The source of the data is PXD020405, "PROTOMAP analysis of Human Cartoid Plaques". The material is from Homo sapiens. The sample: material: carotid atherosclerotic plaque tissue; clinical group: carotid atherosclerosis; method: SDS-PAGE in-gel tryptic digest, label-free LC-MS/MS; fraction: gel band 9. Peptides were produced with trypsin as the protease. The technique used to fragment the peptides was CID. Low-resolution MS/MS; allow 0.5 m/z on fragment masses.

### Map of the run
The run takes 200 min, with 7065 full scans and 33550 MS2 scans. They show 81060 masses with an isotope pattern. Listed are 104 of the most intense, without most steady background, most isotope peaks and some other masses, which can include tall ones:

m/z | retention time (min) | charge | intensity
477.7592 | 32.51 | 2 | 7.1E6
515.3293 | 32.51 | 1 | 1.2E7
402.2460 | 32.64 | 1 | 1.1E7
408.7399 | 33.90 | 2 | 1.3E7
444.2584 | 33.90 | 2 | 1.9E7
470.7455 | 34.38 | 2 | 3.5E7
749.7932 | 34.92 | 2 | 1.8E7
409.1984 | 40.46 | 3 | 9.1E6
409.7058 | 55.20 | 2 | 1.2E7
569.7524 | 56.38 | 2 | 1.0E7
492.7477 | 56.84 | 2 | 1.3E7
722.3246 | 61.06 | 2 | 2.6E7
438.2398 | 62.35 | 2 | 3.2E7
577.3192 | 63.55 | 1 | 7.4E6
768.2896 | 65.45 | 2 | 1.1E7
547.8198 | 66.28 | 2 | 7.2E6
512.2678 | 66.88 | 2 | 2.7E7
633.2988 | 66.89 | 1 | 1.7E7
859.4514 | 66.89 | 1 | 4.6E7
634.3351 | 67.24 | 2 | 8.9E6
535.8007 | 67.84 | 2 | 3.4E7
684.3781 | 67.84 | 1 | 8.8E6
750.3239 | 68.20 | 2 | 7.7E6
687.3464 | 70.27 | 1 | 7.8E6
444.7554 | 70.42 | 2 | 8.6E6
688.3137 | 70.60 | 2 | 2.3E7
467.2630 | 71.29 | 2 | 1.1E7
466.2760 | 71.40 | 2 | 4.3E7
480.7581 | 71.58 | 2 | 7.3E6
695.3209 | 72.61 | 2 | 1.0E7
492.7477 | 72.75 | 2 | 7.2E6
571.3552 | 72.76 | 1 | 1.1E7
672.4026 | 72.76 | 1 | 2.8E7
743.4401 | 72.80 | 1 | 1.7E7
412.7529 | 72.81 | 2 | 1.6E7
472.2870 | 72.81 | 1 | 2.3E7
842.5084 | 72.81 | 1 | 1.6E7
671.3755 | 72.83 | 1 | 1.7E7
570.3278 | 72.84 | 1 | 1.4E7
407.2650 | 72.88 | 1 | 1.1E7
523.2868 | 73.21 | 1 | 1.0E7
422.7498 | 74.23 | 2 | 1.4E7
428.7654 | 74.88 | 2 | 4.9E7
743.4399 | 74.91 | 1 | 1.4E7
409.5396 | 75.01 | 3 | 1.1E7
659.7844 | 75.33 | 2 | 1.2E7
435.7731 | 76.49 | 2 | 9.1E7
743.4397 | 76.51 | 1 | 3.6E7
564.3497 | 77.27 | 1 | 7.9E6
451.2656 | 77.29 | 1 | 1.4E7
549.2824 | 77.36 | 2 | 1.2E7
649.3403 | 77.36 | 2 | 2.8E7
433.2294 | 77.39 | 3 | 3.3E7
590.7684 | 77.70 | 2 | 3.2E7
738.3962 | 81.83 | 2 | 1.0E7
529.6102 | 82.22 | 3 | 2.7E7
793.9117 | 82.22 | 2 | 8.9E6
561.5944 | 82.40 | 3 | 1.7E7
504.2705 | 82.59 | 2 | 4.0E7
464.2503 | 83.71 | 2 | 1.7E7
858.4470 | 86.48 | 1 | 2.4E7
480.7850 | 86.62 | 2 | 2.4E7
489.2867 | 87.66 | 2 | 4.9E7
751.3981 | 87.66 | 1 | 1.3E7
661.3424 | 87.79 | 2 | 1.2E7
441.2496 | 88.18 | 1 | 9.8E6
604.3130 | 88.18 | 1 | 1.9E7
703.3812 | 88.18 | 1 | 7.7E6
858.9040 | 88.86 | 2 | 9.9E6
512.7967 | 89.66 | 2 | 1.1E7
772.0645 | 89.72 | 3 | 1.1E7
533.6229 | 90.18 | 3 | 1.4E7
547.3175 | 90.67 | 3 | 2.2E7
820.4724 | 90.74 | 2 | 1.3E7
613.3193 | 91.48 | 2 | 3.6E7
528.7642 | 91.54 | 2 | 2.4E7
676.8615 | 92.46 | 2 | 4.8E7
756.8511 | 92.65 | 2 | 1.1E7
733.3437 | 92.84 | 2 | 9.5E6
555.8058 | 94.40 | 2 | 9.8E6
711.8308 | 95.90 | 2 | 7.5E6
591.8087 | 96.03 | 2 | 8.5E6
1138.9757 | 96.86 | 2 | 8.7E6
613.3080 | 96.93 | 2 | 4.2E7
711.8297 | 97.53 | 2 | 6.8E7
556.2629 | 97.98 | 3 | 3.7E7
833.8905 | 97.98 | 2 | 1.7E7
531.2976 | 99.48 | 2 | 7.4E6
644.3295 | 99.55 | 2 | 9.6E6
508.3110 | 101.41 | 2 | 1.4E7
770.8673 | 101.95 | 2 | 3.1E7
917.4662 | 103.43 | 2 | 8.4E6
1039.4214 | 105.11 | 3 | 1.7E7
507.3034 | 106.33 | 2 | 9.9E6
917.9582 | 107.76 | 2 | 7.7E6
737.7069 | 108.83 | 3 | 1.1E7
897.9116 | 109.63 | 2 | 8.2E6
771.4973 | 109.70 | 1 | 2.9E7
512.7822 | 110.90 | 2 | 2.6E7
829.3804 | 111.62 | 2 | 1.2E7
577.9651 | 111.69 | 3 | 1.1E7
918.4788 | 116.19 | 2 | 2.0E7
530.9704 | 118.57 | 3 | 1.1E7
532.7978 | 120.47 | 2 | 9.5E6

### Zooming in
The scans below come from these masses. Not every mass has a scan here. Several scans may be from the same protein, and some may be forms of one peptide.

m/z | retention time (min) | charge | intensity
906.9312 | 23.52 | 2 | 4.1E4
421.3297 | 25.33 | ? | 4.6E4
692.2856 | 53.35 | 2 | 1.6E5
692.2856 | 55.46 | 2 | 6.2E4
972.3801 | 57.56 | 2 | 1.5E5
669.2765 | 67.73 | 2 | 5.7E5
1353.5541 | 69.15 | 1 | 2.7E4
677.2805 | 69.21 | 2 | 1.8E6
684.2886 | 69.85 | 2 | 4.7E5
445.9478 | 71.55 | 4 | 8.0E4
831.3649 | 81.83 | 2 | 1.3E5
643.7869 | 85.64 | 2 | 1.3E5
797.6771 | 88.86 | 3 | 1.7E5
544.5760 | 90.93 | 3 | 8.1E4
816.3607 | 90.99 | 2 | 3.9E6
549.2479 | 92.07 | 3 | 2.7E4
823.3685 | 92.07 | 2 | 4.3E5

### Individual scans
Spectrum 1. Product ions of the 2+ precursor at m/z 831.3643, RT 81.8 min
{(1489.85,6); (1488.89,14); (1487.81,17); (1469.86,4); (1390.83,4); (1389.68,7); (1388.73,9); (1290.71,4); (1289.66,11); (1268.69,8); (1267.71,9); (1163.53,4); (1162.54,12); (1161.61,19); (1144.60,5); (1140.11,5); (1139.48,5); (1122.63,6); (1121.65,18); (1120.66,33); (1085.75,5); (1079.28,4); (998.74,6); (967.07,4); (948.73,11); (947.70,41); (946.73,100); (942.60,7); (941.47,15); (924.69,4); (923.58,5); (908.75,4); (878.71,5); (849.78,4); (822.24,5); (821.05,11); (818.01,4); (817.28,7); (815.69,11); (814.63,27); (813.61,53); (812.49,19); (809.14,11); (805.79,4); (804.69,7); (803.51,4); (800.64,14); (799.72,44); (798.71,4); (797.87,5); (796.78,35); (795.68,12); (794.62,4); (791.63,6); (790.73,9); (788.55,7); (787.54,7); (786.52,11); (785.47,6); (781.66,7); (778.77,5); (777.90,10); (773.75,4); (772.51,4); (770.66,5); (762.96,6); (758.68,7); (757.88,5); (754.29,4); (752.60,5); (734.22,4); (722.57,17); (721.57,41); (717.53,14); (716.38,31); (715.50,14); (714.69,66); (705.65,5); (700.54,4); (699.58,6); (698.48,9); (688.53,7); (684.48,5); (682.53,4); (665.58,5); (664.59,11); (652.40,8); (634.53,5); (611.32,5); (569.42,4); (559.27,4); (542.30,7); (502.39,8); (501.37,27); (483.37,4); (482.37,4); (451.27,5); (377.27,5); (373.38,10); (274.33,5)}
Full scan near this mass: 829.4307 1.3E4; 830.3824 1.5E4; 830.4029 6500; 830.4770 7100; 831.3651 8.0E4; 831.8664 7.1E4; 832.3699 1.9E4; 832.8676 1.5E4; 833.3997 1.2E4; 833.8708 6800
Peak identities:
946.73  y8
714.69  y11²⁺
813.61  b6
721.57  y6
947.70  y8 isotope
1120.66  y9
716.38  b5
501.37  y4
814.63  b6 isotope
1161.61  b9
1121.65  y9 isotope
1487.81  b12
722.57  y6 isotope
941.47  b7
717.53  b5 isotope
1488.89  b12 isotope
1162.54  b9 isotope
664.59  y5
1289.66  b10
373.38  y3
1267.71  y10
698.48  b5-H2O
1388.73  b11
1268.69  y10 isotope
502.39  y4 isotope
1389.68  b11 isotope
542.30  b4
942.60  b7 isotope
785.47  a6
377.27  b3-H2O
634.53  y10²⁺
923.58  b7-H2O
665.58  y5 isotope
274.33  y2
1144.60  b9-NH3
1290.71  b10 isotope
1469.86  b12-H2O
924.69  b7-H2O isotope
Best hit: FSC(+57.02)M(+15.99)C(+71.04)PQGYQVVR, 90%
Source protein: EGF-containing fibulin-like extracellular matrix protein 1 (EFEMP1, Q12805)

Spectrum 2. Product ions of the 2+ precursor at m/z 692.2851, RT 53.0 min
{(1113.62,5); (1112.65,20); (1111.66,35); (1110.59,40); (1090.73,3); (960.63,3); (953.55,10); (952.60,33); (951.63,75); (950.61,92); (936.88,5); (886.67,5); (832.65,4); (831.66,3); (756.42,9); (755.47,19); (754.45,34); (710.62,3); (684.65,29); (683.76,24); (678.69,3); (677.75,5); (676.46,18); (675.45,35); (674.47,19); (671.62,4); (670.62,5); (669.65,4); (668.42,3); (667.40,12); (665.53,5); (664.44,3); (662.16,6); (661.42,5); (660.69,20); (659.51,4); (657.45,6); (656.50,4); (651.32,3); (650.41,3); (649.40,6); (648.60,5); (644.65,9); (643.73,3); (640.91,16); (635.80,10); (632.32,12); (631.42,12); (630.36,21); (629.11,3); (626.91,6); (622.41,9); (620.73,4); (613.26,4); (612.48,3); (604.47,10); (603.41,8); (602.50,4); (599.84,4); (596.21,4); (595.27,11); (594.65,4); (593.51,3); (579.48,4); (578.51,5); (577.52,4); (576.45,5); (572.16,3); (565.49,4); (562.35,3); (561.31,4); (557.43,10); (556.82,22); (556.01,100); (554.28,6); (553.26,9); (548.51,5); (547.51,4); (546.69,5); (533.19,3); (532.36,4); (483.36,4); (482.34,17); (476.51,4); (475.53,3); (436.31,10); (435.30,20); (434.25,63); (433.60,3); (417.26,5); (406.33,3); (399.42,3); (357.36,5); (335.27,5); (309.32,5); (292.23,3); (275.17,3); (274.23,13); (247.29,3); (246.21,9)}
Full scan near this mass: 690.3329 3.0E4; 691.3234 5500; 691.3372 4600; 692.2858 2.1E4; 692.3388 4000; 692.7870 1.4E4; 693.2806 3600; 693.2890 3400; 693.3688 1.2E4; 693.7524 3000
Peak identities:
556.01  y9²⁺
950.61  y8
434.25  b3
1110.59  y9
1111.66  y9 isotope
754.45  y6
630.36  b5
435.30  b3 isotope
755.47  y6 isotope
482.34  y3
274.23  b2
667.40  y5
246.21  a2
553.26  y4
649.40  y5-H2O
335.27  y2
483.36  y3 isotope
668.42  y5 isotope
406.33  a3
612.48  b5-H2O
Best hit: C(+71.04)VC(+57.02)PVSNAM(+15.99)C(+57.02)R, 70%
Source protein: EGF-containing fibulin-like extracellular matrix protein 1 (EFEMP1, Q12805), if the peptide is right

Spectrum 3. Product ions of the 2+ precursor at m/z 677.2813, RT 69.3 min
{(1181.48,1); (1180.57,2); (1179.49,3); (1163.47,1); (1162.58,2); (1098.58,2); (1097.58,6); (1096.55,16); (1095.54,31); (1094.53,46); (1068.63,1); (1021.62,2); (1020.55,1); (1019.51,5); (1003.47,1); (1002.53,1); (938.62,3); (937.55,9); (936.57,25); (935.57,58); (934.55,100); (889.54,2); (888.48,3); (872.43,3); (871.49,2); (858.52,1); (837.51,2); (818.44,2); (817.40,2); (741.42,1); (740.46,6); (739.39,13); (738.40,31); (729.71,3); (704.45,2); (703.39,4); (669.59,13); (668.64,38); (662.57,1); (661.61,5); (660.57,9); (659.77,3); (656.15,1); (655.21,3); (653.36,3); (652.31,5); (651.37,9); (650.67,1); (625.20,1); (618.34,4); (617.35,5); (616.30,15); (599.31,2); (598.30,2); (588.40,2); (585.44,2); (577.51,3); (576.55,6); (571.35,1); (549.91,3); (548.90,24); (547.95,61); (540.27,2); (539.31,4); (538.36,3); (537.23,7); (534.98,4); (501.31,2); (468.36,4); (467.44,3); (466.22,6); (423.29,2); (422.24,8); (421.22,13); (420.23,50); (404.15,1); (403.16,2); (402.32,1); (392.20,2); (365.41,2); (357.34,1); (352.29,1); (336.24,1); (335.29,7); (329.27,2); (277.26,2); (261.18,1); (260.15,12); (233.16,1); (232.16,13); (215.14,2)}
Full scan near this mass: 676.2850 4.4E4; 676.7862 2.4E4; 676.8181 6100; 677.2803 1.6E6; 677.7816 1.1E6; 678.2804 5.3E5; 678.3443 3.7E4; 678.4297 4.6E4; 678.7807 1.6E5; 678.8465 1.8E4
Peak identities:
934.55  y8
547.95  y9²⁺
935.57  y8 isotope
420.23  b3
1094.53  y9
668.64  p-H2O²⁺
1095.54  y9 isotope
738.40  y6
616.30  b5
739.39  y6 isotope
421.22  b3 isotope
232.16  a2
260.15  b2
651.37  y5
537.23  y4
335.29  y2
466.22  y3
1019.51  b9
617.35  b5 isotope
652.31  y5 isotope
703.39  b6
1179.49  b10
888.48  b8
538.36  y4 isotope
403.16  b3-NH3
817.40  b7
392.20  a3
704.45  b6 isotope
1180.57  b10 isotope
818.44  b7 isotope
889.54  b8 isotope
1020.55  b9 isotope
Best hit: C(+57.02)VC(+57.02)PVSNAMC(+57.02)R, 99%
Source protein: EGF-containing fibulin-like extracellular matrix protein 1 (EFEMP1, Q12805)

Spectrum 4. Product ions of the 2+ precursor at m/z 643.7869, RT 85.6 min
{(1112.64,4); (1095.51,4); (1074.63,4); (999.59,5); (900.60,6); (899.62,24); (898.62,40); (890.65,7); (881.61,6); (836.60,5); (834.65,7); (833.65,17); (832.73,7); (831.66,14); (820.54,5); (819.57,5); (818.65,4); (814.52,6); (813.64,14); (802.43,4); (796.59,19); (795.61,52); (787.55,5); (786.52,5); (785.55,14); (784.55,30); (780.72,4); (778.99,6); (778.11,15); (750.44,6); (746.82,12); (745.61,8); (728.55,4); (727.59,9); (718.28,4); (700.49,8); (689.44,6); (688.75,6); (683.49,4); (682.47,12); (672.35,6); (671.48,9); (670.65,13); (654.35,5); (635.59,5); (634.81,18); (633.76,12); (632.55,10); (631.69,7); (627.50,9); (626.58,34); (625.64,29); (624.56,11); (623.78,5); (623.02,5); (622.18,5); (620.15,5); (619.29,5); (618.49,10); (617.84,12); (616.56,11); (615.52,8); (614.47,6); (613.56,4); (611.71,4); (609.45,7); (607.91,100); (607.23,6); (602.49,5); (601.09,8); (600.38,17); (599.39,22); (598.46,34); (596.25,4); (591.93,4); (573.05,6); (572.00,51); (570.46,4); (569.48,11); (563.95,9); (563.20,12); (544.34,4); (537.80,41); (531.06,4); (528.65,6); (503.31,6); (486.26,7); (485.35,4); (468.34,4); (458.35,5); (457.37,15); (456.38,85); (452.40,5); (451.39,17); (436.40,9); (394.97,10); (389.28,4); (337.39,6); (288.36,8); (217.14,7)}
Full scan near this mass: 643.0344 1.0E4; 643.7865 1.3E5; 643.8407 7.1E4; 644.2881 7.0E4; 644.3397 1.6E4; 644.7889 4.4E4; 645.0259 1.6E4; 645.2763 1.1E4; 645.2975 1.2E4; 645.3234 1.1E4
Peak identities:
572.00  y9²⁺
898.62  y7
598.46  y4
784.55  y6
899.62  y7 isotope
634.81  p-H2O²⁺
451.39  y3
785.55  y6 isotope
727.59  y5
288.36  y2
486.26  b5-NH3
503.31  b5
881.61  y7-NH3
689.44  b7
999.59  b9
452.40  y3 isotope
1112.64  b10
485.35  b5-H2O
389.28  b4
728.55  y5 isotope
1095.51  b10-NH3
Best hit: SGN(+0.98)ENGEFYLR, 55%; SGNEN(+0.98)GEFYLR, 40%
Source protein: EGF-containing fibulin-like extracellular matrix protein 1 (EFEMP1, Q12805)

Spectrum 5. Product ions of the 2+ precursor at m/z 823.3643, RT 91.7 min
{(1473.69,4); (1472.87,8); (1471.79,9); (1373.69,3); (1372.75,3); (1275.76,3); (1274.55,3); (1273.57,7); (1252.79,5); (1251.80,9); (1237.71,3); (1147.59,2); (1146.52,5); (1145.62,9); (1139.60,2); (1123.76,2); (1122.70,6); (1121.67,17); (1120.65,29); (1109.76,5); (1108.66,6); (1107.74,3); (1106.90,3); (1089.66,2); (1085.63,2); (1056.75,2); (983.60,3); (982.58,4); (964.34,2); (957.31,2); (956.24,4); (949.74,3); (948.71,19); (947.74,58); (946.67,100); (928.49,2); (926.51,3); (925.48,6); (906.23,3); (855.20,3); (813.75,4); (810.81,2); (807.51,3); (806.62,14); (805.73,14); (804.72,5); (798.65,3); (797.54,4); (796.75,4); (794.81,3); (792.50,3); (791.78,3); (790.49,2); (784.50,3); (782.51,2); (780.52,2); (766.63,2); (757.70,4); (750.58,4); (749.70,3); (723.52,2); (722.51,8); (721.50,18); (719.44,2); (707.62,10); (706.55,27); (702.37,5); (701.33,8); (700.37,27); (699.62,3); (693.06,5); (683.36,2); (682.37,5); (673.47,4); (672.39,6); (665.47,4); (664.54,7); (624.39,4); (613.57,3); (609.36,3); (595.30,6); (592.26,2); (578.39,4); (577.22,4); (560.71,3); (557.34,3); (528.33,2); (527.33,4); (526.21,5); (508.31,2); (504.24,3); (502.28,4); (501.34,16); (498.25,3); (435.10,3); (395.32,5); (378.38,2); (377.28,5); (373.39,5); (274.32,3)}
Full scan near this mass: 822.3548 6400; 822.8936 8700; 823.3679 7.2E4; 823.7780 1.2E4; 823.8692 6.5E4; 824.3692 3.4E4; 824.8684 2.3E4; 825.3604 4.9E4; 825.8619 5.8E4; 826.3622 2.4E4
Compared with scan 1, this peptide measures about 16.00 Da lighter. Recurring here: scan 1's y2, y3, y4, y5, y6, y8 and y9. Shifted by that mass: that scan's b5 to 700.37, b6 to 797.54, b7 to 925.48, b9 to 1145.62, b10 to 1273.57.
Peak identities:
946.67  y8
947.74  y8 isotope
1120.65  y9
700.37  b5
706.55  y11²⁺
721.50  y6
1121.67  y9 isotope
501.34  y4
1471.79  b12
1145.62  b9
1251.80  y10
701.33  b5 isotope
722.51  y6 isotope
1472.87  b12 isotope
664.54  y5
1273.57  b10
672.39  a5
925.48  b7
373.39  y3
1252.79  y10 isotope
682.37  b5-H2O
377.28  b3-H2O
395.32  b3
1146.52  b9 isotope
797.54  b6
982.58  b8
502.28  y4 isotope
665.47  y5 isotope
926.51  b7 isotope
1372.75  b11
274.32  y2
1274.55  b10 isotope
983.60  b8 isotope
798.65  b6 isotope
498.25  a4
508.31  b4-H2O
Best hit: FSC(+57.02)MC(+71.04)PQGYQVVR, 90%
Source protein: EGF-containing fibulin-like extracellular matrix protein 1 (EFEMP1, Q12805)

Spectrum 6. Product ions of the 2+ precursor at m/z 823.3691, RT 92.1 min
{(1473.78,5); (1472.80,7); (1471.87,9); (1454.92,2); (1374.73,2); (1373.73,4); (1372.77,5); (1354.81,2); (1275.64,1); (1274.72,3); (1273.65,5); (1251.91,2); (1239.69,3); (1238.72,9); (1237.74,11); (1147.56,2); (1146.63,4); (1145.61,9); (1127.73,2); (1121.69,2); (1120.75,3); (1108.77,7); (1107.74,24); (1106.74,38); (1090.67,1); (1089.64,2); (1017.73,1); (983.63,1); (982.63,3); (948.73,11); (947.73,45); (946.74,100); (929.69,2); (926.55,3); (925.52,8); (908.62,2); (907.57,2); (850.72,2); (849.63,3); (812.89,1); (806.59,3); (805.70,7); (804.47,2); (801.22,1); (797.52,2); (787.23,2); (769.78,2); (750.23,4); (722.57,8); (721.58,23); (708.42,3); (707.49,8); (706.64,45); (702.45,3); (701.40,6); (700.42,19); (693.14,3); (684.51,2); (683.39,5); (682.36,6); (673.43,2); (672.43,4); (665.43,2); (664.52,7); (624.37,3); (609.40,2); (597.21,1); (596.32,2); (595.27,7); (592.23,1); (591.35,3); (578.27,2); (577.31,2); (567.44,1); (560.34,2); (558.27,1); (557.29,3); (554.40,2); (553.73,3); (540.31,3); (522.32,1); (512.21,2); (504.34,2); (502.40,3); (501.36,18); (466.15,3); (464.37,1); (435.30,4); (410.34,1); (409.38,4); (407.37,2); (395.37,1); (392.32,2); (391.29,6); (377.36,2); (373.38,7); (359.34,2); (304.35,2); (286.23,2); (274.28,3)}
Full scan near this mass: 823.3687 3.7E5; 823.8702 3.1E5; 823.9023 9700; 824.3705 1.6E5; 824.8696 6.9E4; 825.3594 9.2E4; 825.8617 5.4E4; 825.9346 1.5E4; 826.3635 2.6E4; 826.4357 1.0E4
Same precursor as scan 5 and at about the same time. A modification may sit on another residue here, which would move the fragments between the two sites. Shared peaks include that scan's b12, y2, y3, y4, y5, y6, y8 and y11²⁺.
Peak identities:
946.74  y8
947.73  y8 isotope
706.64  y11²⁺
1106.74  y9
1107.74  y9 isotope
721.58  y6
700.42  b5
501.36  y4
1237.74  y10
1471.87  b12
1145.61  b9
1238.72  y10 isotope
722.57  y6 isotope
925.52  b7
373.38  y3
1472.80  b12 isotope
664.52  y5
391.29  b3-H2O
701.40  b5 isotope
682.36  b5-H2O
1273.65  b10
1372.77  b11
1146.63  b9 isotope
1373.73  b11 isotope
409.38  b3
672.43  a5
502.40  y4 isotope
540.31  b4
274.28  y2
982.63  b8
1274.72  b10 isotope
849.63  y7
926.55  b7 isotope
907.57  b7-H2O
665.43  y5 isotope
392.32  b3-H2O isotope
908.62  b7-H2O isotope
983.63  b8 isotope
410.34  b3 isotope
Best hit: FSC(+71.04)MC(+57.02)PQGYQVVR, 90%
Source protein: EGF-containing fibulin-like extracellular matrix protein 1 (EFEMP1, Q12805)

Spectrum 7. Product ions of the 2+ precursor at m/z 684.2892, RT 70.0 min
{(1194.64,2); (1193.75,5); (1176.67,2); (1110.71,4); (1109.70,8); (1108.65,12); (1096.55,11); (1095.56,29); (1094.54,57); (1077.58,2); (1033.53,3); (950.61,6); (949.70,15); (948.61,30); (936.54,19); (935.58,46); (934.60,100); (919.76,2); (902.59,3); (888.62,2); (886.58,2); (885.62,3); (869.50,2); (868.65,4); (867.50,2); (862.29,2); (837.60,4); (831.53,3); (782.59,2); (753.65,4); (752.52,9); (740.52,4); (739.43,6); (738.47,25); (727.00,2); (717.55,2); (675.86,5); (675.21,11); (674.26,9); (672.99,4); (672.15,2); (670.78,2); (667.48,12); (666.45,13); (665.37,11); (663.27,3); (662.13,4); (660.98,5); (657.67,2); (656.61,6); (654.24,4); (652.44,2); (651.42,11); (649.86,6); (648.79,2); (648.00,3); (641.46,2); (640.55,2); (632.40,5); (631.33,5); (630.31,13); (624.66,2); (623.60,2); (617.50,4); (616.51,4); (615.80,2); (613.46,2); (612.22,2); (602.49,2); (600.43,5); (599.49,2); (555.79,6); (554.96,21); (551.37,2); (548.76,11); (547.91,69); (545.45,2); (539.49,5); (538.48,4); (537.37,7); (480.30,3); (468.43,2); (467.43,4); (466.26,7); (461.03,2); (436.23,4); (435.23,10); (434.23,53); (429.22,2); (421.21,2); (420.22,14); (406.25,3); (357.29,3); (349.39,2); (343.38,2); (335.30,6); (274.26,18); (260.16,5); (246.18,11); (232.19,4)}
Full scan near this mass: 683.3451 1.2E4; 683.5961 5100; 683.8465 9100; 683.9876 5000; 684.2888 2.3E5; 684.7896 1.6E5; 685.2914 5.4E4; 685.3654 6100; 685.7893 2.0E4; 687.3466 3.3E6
Relative to scan 3, the neutral mass is about 14.02 Da heavier. Shared peaks include scan 3's y2, y3, y4, y5, y6, y8, y9 and y9²⁺. Moved by the same mass: scan 3's b2 to 274.26, b3 to 434.23, b5 to 630.31, b6 to 717.55, b7 to 831.53.
Peak identities:
934.60  y8
547.91  y9²⁺
1094.54  y9
434.23  b3
935.58  y8 isotope
1095.56  y9 isotope
738.47  y6
274.26  b2
630.31  b5
675.21  p-H2O²⁺
246.18  a2
651.42  y5
435.23  b3 isotope
537.37  y4
466.26  y3
335.30  y2
739.43  y6 isotope
631.33  b5 isotope
831.53  b7
902.59  b8
406.25  a3
1033.53  b9
652.44  y5 isotope
717.55  b6
1077.58  y9-NH3
Best hit: C(+71.04)VC(+57.02)PVSNAMC(+57.02)R, 70%
Source protein: EGF-containing fibulin-like extracellular matrix protein 1 (EFEMP1, Q12805), if the peptide is right

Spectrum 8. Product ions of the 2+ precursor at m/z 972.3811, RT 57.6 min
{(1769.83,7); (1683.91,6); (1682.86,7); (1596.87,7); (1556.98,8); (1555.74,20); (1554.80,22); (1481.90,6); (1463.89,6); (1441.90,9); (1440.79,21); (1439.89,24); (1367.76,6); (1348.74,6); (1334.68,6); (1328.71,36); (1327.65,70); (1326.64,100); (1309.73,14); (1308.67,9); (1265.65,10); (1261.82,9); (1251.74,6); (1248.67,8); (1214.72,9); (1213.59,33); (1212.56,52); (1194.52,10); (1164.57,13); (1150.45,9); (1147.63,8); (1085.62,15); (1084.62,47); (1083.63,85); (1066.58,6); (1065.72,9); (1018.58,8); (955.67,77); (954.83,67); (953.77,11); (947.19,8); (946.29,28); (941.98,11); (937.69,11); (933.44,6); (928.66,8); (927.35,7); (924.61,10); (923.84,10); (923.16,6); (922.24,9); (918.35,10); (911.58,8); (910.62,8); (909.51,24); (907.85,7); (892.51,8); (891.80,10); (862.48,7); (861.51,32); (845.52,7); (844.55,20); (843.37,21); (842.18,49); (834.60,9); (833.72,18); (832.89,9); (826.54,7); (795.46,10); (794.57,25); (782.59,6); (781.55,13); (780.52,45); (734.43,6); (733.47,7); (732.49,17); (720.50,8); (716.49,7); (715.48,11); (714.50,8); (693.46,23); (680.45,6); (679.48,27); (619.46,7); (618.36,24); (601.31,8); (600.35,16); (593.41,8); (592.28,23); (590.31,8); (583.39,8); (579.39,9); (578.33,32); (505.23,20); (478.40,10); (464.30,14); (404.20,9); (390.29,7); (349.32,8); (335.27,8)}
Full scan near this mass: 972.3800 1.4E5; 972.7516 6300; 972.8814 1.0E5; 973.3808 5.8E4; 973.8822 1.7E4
Peak identities:
1326.64  y10
1083.63  y8
1327.65  y10 isotope
1212.56  y9
842.18  y13²⁺
1084.62  y8 isotope
780.52  y6
1213.59  y9 isotope
578.33  y4
861.51  b7
679.48  y5
1439.89  y11
618.36  b5
1554.80  y12
1440.79  y11 isotope
1555.74  y12 isotope
505.23  b4
732.49  b6
600.35  b5-H2O
464.30  y3
1164.57  b9
781.55  y6 isotope
715.48  b6-NH3
1265.65  b10
579.39  y4 isotope
1308.67  y10-H2O
922.24  y14²⁺
714.50  b6-H2O
1248.67  b10-NH3
335.27  y2
720.50  y11²⁺
1147.63  b9-NH3
1769.83  b14
1682.86  y13
862.48  b7 isotope
390.29  b3
733.47  b6 isotope
619.46  b5 isotope
716.49  b6-NH3 isotope
1348.74  b11-H2O
680.45  y5 isotope
1683.91  y13 isotope
Best hit: TC(+57.02)QDINEC(+57.02)E(+14.02)TTNEC(+57.02)R, 75%; TC(+57.02)QDINEC(+57.02)ETTNE(+14.02)C(+57.02)R, 10%
Source protein: EGF-containing fibulin-like extracellular matrix protein 1 (EFEMP1, Q12805)

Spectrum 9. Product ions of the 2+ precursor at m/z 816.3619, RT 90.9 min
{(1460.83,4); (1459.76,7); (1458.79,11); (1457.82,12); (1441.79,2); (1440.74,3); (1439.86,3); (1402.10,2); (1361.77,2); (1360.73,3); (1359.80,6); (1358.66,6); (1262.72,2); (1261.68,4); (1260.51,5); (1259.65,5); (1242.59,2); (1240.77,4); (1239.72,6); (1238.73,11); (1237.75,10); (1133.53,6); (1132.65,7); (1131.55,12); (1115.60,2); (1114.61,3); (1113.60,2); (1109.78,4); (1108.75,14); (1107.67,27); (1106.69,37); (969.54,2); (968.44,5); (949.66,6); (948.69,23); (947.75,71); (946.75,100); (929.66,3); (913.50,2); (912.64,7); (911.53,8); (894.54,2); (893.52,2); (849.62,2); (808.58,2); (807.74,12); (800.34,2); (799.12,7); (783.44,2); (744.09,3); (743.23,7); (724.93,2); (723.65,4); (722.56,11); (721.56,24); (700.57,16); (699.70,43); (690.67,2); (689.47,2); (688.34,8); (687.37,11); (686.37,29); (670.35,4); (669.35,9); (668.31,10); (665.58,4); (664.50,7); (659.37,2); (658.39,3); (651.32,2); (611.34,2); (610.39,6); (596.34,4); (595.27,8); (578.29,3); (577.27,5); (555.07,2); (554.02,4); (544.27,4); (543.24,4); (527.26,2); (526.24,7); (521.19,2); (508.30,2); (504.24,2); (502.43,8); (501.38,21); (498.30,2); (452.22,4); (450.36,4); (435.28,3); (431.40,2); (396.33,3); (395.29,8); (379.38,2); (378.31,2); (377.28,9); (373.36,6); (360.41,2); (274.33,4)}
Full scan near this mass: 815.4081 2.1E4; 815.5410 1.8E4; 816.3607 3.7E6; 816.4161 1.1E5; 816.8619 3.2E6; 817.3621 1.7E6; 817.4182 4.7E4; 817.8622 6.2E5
Compared with scan 5, the neutral mass is about 14.00 Da lighter. The peaks in common include that scan's b3, y2, y3, y4, y5, y6 and y8. Shifted by that mass: that scan's b5 to 686.37, b6 to 783.44, b7 to 911.53, b8 to 968.44, b9 to 1131.55.
Peak identities:
946.75  y8
947.75  y8 isotope
699.70  y11²⁺
1106.69  y9
686.37  b5
1107.67  y9 isotope
721.56  y6
501.38  y4
807.74  p-H2O²⁺
1457.82  b12
1131.55  b9
1458.79  b12 isotope
722.56  y6 isotope
687.37  b5 isotope
1237.75  y10
668.31  b5-H2O
377.28  b3-H2O
911.53  b7
395.29  b3
502.43  y4 isotope
664.50  y5
1132.65  b9 isotope
526.24  b4
1359.80  b11 isotope
373.36  y3
1358.66  b11
968.44  b8
1259.65  b10
1260.51  b10 isotope
274.33  y2
554.02  y9²⁺
665.58  y5 isotope
658.39  a5
1440.74  b12-NH3
396.33  b3 isotope
1114.61  b9-NH3
929.66  y8-NH3
849.62  y7
893.52  b7-H2O
378.31  b3-H2O isotope
1242.59  b10-NH3
969.54  b8 isotope
527.26  b4 isotope
508.30  b4-H2O
1441.79  b12-NH3 isotope
783.44  b6
Best hit: FSC(+57.02)MC(+57.02)PQGYQVVR, 99%
Source protein: EGF-containing fibulin-like extracellular matrix protein 1 (EFEMP1, Q12805)

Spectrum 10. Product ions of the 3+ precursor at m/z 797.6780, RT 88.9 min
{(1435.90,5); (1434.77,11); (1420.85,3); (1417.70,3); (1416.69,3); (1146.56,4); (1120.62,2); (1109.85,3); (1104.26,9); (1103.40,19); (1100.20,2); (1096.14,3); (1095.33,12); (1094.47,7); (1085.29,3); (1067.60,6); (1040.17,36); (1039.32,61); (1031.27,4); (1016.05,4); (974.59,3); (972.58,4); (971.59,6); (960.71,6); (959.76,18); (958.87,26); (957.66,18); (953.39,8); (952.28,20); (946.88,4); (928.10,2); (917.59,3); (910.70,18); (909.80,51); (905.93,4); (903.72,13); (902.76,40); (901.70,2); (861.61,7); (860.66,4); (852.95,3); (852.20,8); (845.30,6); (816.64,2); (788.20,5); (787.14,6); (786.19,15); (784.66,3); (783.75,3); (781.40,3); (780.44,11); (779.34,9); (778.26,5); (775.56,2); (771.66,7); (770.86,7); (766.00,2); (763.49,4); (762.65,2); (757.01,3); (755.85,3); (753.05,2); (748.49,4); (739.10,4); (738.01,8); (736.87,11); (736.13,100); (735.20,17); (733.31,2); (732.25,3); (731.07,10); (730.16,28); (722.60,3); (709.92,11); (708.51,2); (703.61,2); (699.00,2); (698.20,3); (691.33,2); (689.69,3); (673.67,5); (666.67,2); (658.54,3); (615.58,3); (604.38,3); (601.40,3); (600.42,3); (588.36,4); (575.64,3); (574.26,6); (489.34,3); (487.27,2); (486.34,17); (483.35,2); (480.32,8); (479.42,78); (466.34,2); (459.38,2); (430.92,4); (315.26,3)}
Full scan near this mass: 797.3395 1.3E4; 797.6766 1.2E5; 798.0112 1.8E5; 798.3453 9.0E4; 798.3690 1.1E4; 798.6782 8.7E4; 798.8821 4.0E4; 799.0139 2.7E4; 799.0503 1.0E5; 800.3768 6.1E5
Peak identities:
736.13  y17³⁺
479.42  y7²⁺
1039.32  y16²⁺
909.80  y14²⁺
958.87  y15²⁺
1103.40  y17²⁺
957.66  y7
1434.77  b12
852.20  y13²⁺
574.26  b5
1435.90  b12 isotope
600.42  y4
315.26  b3
Best hit: GEQC(+57.02)VDIDEC(+71.04)TIPPYC(+57.02)HQR, 70%
Source protein: EGF-containing fibulin-like extracellular matrix protein 1 (EFEMP1, Q12805), if the peptide is right

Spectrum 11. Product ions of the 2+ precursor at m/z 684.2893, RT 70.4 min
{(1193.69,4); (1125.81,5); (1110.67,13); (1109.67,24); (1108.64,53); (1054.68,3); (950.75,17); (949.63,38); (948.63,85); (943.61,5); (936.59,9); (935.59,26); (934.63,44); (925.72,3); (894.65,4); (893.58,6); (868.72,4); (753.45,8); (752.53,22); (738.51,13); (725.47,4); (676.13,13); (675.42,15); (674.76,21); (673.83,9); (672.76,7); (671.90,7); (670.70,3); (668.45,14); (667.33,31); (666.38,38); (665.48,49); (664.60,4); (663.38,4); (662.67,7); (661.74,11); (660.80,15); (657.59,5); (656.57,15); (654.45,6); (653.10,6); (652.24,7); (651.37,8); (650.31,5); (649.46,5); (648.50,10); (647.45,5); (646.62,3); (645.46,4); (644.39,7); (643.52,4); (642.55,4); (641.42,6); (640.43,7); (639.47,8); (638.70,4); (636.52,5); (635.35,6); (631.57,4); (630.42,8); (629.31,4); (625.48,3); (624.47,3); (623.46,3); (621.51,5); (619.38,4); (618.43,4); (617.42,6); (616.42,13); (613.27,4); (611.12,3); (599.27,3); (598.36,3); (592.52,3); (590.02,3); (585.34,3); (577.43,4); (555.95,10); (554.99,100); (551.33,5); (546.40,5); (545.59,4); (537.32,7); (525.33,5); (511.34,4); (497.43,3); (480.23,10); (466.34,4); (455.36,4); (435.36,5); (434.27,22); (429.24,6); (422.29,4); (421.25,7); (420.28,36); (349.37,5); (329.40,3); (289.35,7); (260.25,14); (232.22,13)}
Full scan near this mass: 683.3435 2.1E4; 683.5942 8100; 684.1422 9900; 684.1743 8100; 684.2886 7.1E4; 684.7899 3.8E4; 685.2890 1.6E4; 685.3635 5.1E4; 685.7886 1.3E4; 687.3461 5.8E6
Compared with scan 3, the neutral mass is about 14.02 Da heavier. The peaks in common include that scan's b2, b3 and b5. Shifted by that mass: that scan's b10 to 1193.69, y2 to 349.37, y3 to 480.23, y4 to 551.33, y5 to 665.48.
Peak identities:
554.99  y9²⁺
948.63  y8
1108.64  y9
665.48  y5
949.63  y8 isotope
420.28  b3
1109.67  y9 isotope
752.53  y6
260.25  b2
232.22  a2
616.42  b5
480.23  y3
648.50  y5-NH3
753.45  y6 isotope
421.25  b3 isotope
617.42  b5 isotope
349.37  y2
551.33  y4
647.45  y5-H2O
649.46  y5-NH3 isotope
1193.69  b10
598.36  b5-H2O
Best hit: C(+57.02)VC(+57.02)PVSNAMC(+71.04)R, 85%
Source protein: EGF-containing fibulin-like extracellular matrix protein 1 (EFEMP1, Q12805)

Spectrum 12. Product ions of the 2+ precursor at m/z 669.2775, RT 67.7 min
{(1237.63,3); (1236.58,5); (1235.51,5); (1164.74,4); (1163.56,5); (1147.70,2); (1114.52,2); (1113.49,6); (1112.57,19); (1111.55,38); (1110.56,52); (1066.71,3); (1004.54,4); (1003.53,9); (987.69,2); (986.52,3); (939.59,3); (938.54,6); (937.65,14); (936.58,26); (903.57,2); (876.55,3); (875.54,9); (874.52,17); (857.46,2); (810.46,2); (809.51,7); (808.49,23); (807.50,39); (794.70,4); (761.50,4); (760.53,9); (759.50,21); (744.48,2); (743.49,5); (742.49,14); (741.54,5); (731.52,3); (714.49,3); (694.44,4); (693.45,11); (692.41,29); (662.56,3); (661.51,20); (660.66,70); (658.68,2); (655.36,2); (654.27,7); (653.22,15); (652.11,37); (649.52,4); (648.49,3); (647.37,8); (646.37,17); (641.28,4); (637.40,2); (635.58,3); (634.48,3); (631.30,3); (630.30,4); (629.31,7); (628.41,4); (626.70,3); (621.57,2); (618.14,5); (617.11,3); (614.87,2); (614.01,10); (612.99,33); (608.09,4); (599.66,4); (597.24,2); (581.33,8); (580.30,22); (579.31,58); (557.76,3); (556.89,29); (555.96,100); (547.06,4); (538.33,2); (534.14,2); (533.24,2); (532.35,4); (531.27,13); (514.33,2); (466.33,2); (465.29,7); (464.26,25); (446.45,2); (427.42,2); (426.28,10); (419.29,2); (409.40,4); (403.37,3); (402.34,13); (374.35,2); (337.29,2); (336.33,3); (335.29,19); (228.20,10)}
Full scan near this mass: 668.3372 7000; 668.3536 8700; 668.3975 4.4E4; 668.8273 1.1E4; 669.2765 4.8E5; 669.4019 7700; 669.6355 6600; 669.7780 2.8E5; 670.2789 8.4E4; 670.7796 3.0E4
Peak identities:
555.96  y8²⁺
660.66  p-H2O²⁺
579.31  y4
1110.56  y8
807.50  y6
1111.55  y8 isotope
612.99  y9²⁺
692.41  y5
936.58  y7
464.26  y3
808.49  y6 isotope
580.30  y4 isotope
759.50  b6
335.29  y2
874.52  b7
646.37  b5
937.65  y7 isotope
742.49  b6-NH3
402.34  b3
531.27  b4
693.45  y5 isotope
228.20  b2
875.54  b7 isotope
760.53  b6 isotope
1003.53  b8
647.37  b5 isotope
465.29  y3 isotope
629.31  b5-NH3
743.49  b6-NH3 isotope
741.54  b6-H2O
1163.56  b9
532.35  b4 isotope
1004.54  b8 isotope
628.41  b5-H2O
1164.74  b9 isotope
986.52  b8-NH3
403.37  b3 isotope
731.52  a6
514.33  b4-NH3
987.69  b8-NH3 isotope
857.46  b7-NH3
374.35  a3
Best hit: LNC(+71.04)EDIDEC(+57.02)R, 90%
Source protein: EGF-containing fibulin-like extracellular matrix protein 1 (EFEMP1, Q12805)

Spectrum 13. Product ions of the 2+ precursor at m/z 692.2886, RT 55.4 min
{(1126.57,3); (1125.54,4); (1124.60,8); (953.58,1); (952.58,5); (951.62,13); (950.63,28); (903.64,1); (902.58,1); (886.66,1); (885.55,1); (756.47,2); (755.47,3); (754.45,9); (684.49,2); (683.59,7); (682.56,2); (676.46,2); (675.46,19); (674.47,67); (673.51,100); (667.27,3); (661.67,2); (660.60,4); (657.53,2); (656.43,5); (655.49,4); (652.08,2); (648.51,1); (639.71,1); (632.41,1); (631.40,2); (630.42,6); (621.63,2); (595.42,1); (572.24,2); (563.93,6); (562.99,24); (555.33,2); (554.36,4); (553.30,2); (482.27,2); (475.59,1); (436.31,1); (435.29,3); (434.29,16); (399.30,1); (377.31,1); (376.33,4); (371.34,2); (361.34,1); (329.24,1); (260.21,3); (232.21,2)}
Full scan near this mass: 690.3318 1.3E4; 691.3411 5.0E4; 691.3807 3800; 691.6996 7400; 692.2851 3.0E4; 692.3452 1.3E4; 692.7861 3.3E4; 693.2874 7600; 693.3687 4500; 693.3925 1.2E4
Against scan 11, the neutral mass is about 16.00 Da heavier. The peaks in common include scan 11's b2. Shifted by that mass, divided by the ion's charge: scan 11's y9 to 1124.60, y9²⁺ to 562.99.
Peak identities:
950.63  y8
562.99  y9²⁺
434.29  b3
951.62  y8 isotope
754.45  y6
1124.60  y9
683.59  p-H2O²⁺
630.42  b5
1125.54  y9 isotope
435.29  b3 isotope
667.27  y5
260.21  b2
755.47  y6 isotope
631.40  b5 isotope
482.27  y3
553.30  y4
232.21  a2
Best hit: C(+57.02)VC(+71.04)PVSNAM(+15.99)C(+57.02)R, 90%
Source protein: EGF-containing fibulin-like extracellular matrix protein 1 (EFEMP1, Q12805)

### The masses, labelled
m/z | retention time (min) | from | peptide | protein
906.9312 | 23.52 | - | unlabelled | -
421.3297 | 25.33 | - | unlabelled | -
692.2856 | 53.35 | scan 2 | C(+71.04)VC(+57.02)PVSNAM(+15.99)C(+57.02)R (uncertain) | EFEMP1, if the peptide is right
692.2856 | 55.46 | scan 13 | C(+57.02)VC(+71.04)PVSNAM(+15.99)C(+57.02)R | EFEMP1
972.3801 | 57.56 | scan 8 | TC(+57.02)QDINEC(+57.02)E(+14.02)TTNEC(+57.02)R (site uncertain) | EFEMP1
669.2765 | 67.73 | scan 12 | LNC(+71.04)EDIDEC(+57.02)R | EFEMP1
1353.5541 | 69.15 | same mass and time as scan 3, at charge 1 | C(+57.02)VC(+57.02)PVSNAMC(+57.02)R | EFEMP1
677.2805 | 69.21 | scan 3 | C(+57.02)VC(+57.02)PVSNAMC(+57.02)R | EFEMP1
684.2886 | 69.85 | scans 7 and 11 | C(+57.02)VC(+57.02)PVSNAMC(+71.04)R | EFEMP1
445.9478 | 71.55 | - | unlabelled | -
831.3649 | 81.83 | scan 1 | FSC(+57.02)M(+15.99)C(+71.04)PQGYQVVR | EFEMP1
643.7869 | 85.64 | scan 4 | SGN(+0.98)ENGEFYLR (site uncertain) | EFEMP1
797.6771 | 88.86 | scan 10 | GEQC(+57.02)VDIDEC(+71.04)TIPPYC(+57.02)HQR (uncertain) | EFEMP1, if the peptide is right
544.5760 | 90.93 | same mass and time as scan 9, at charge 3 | FSC(+57.02)MC(+57.02)PQGYQVVR | EFEMP1
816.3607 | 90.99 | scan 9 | FSC(+57.02)MC(+57.02)PQGYQVVR | EFEMP1
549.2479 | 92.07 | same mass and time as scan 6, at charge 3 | FSC(+71.04)MC(+57.02)PQGYQVVR | EFEMP1
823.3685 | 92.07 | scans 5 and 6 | FSC(+57.02)MC(+71.04)PQGYQVVR | EFEMP1

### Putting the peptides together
- Scans 1, 3, 4, 5, 6, 8, 9, 11, 12 and 13: 5 peptides of EGF-containing fibulin-like extracellular matrix protein 1 (EFEMP1, Q12805). These scans cover residues 290-299, 316-328, 331-345, 377-387 and 430-440 of its 493 residues. Scans 2, 7 and 10 may belong here too.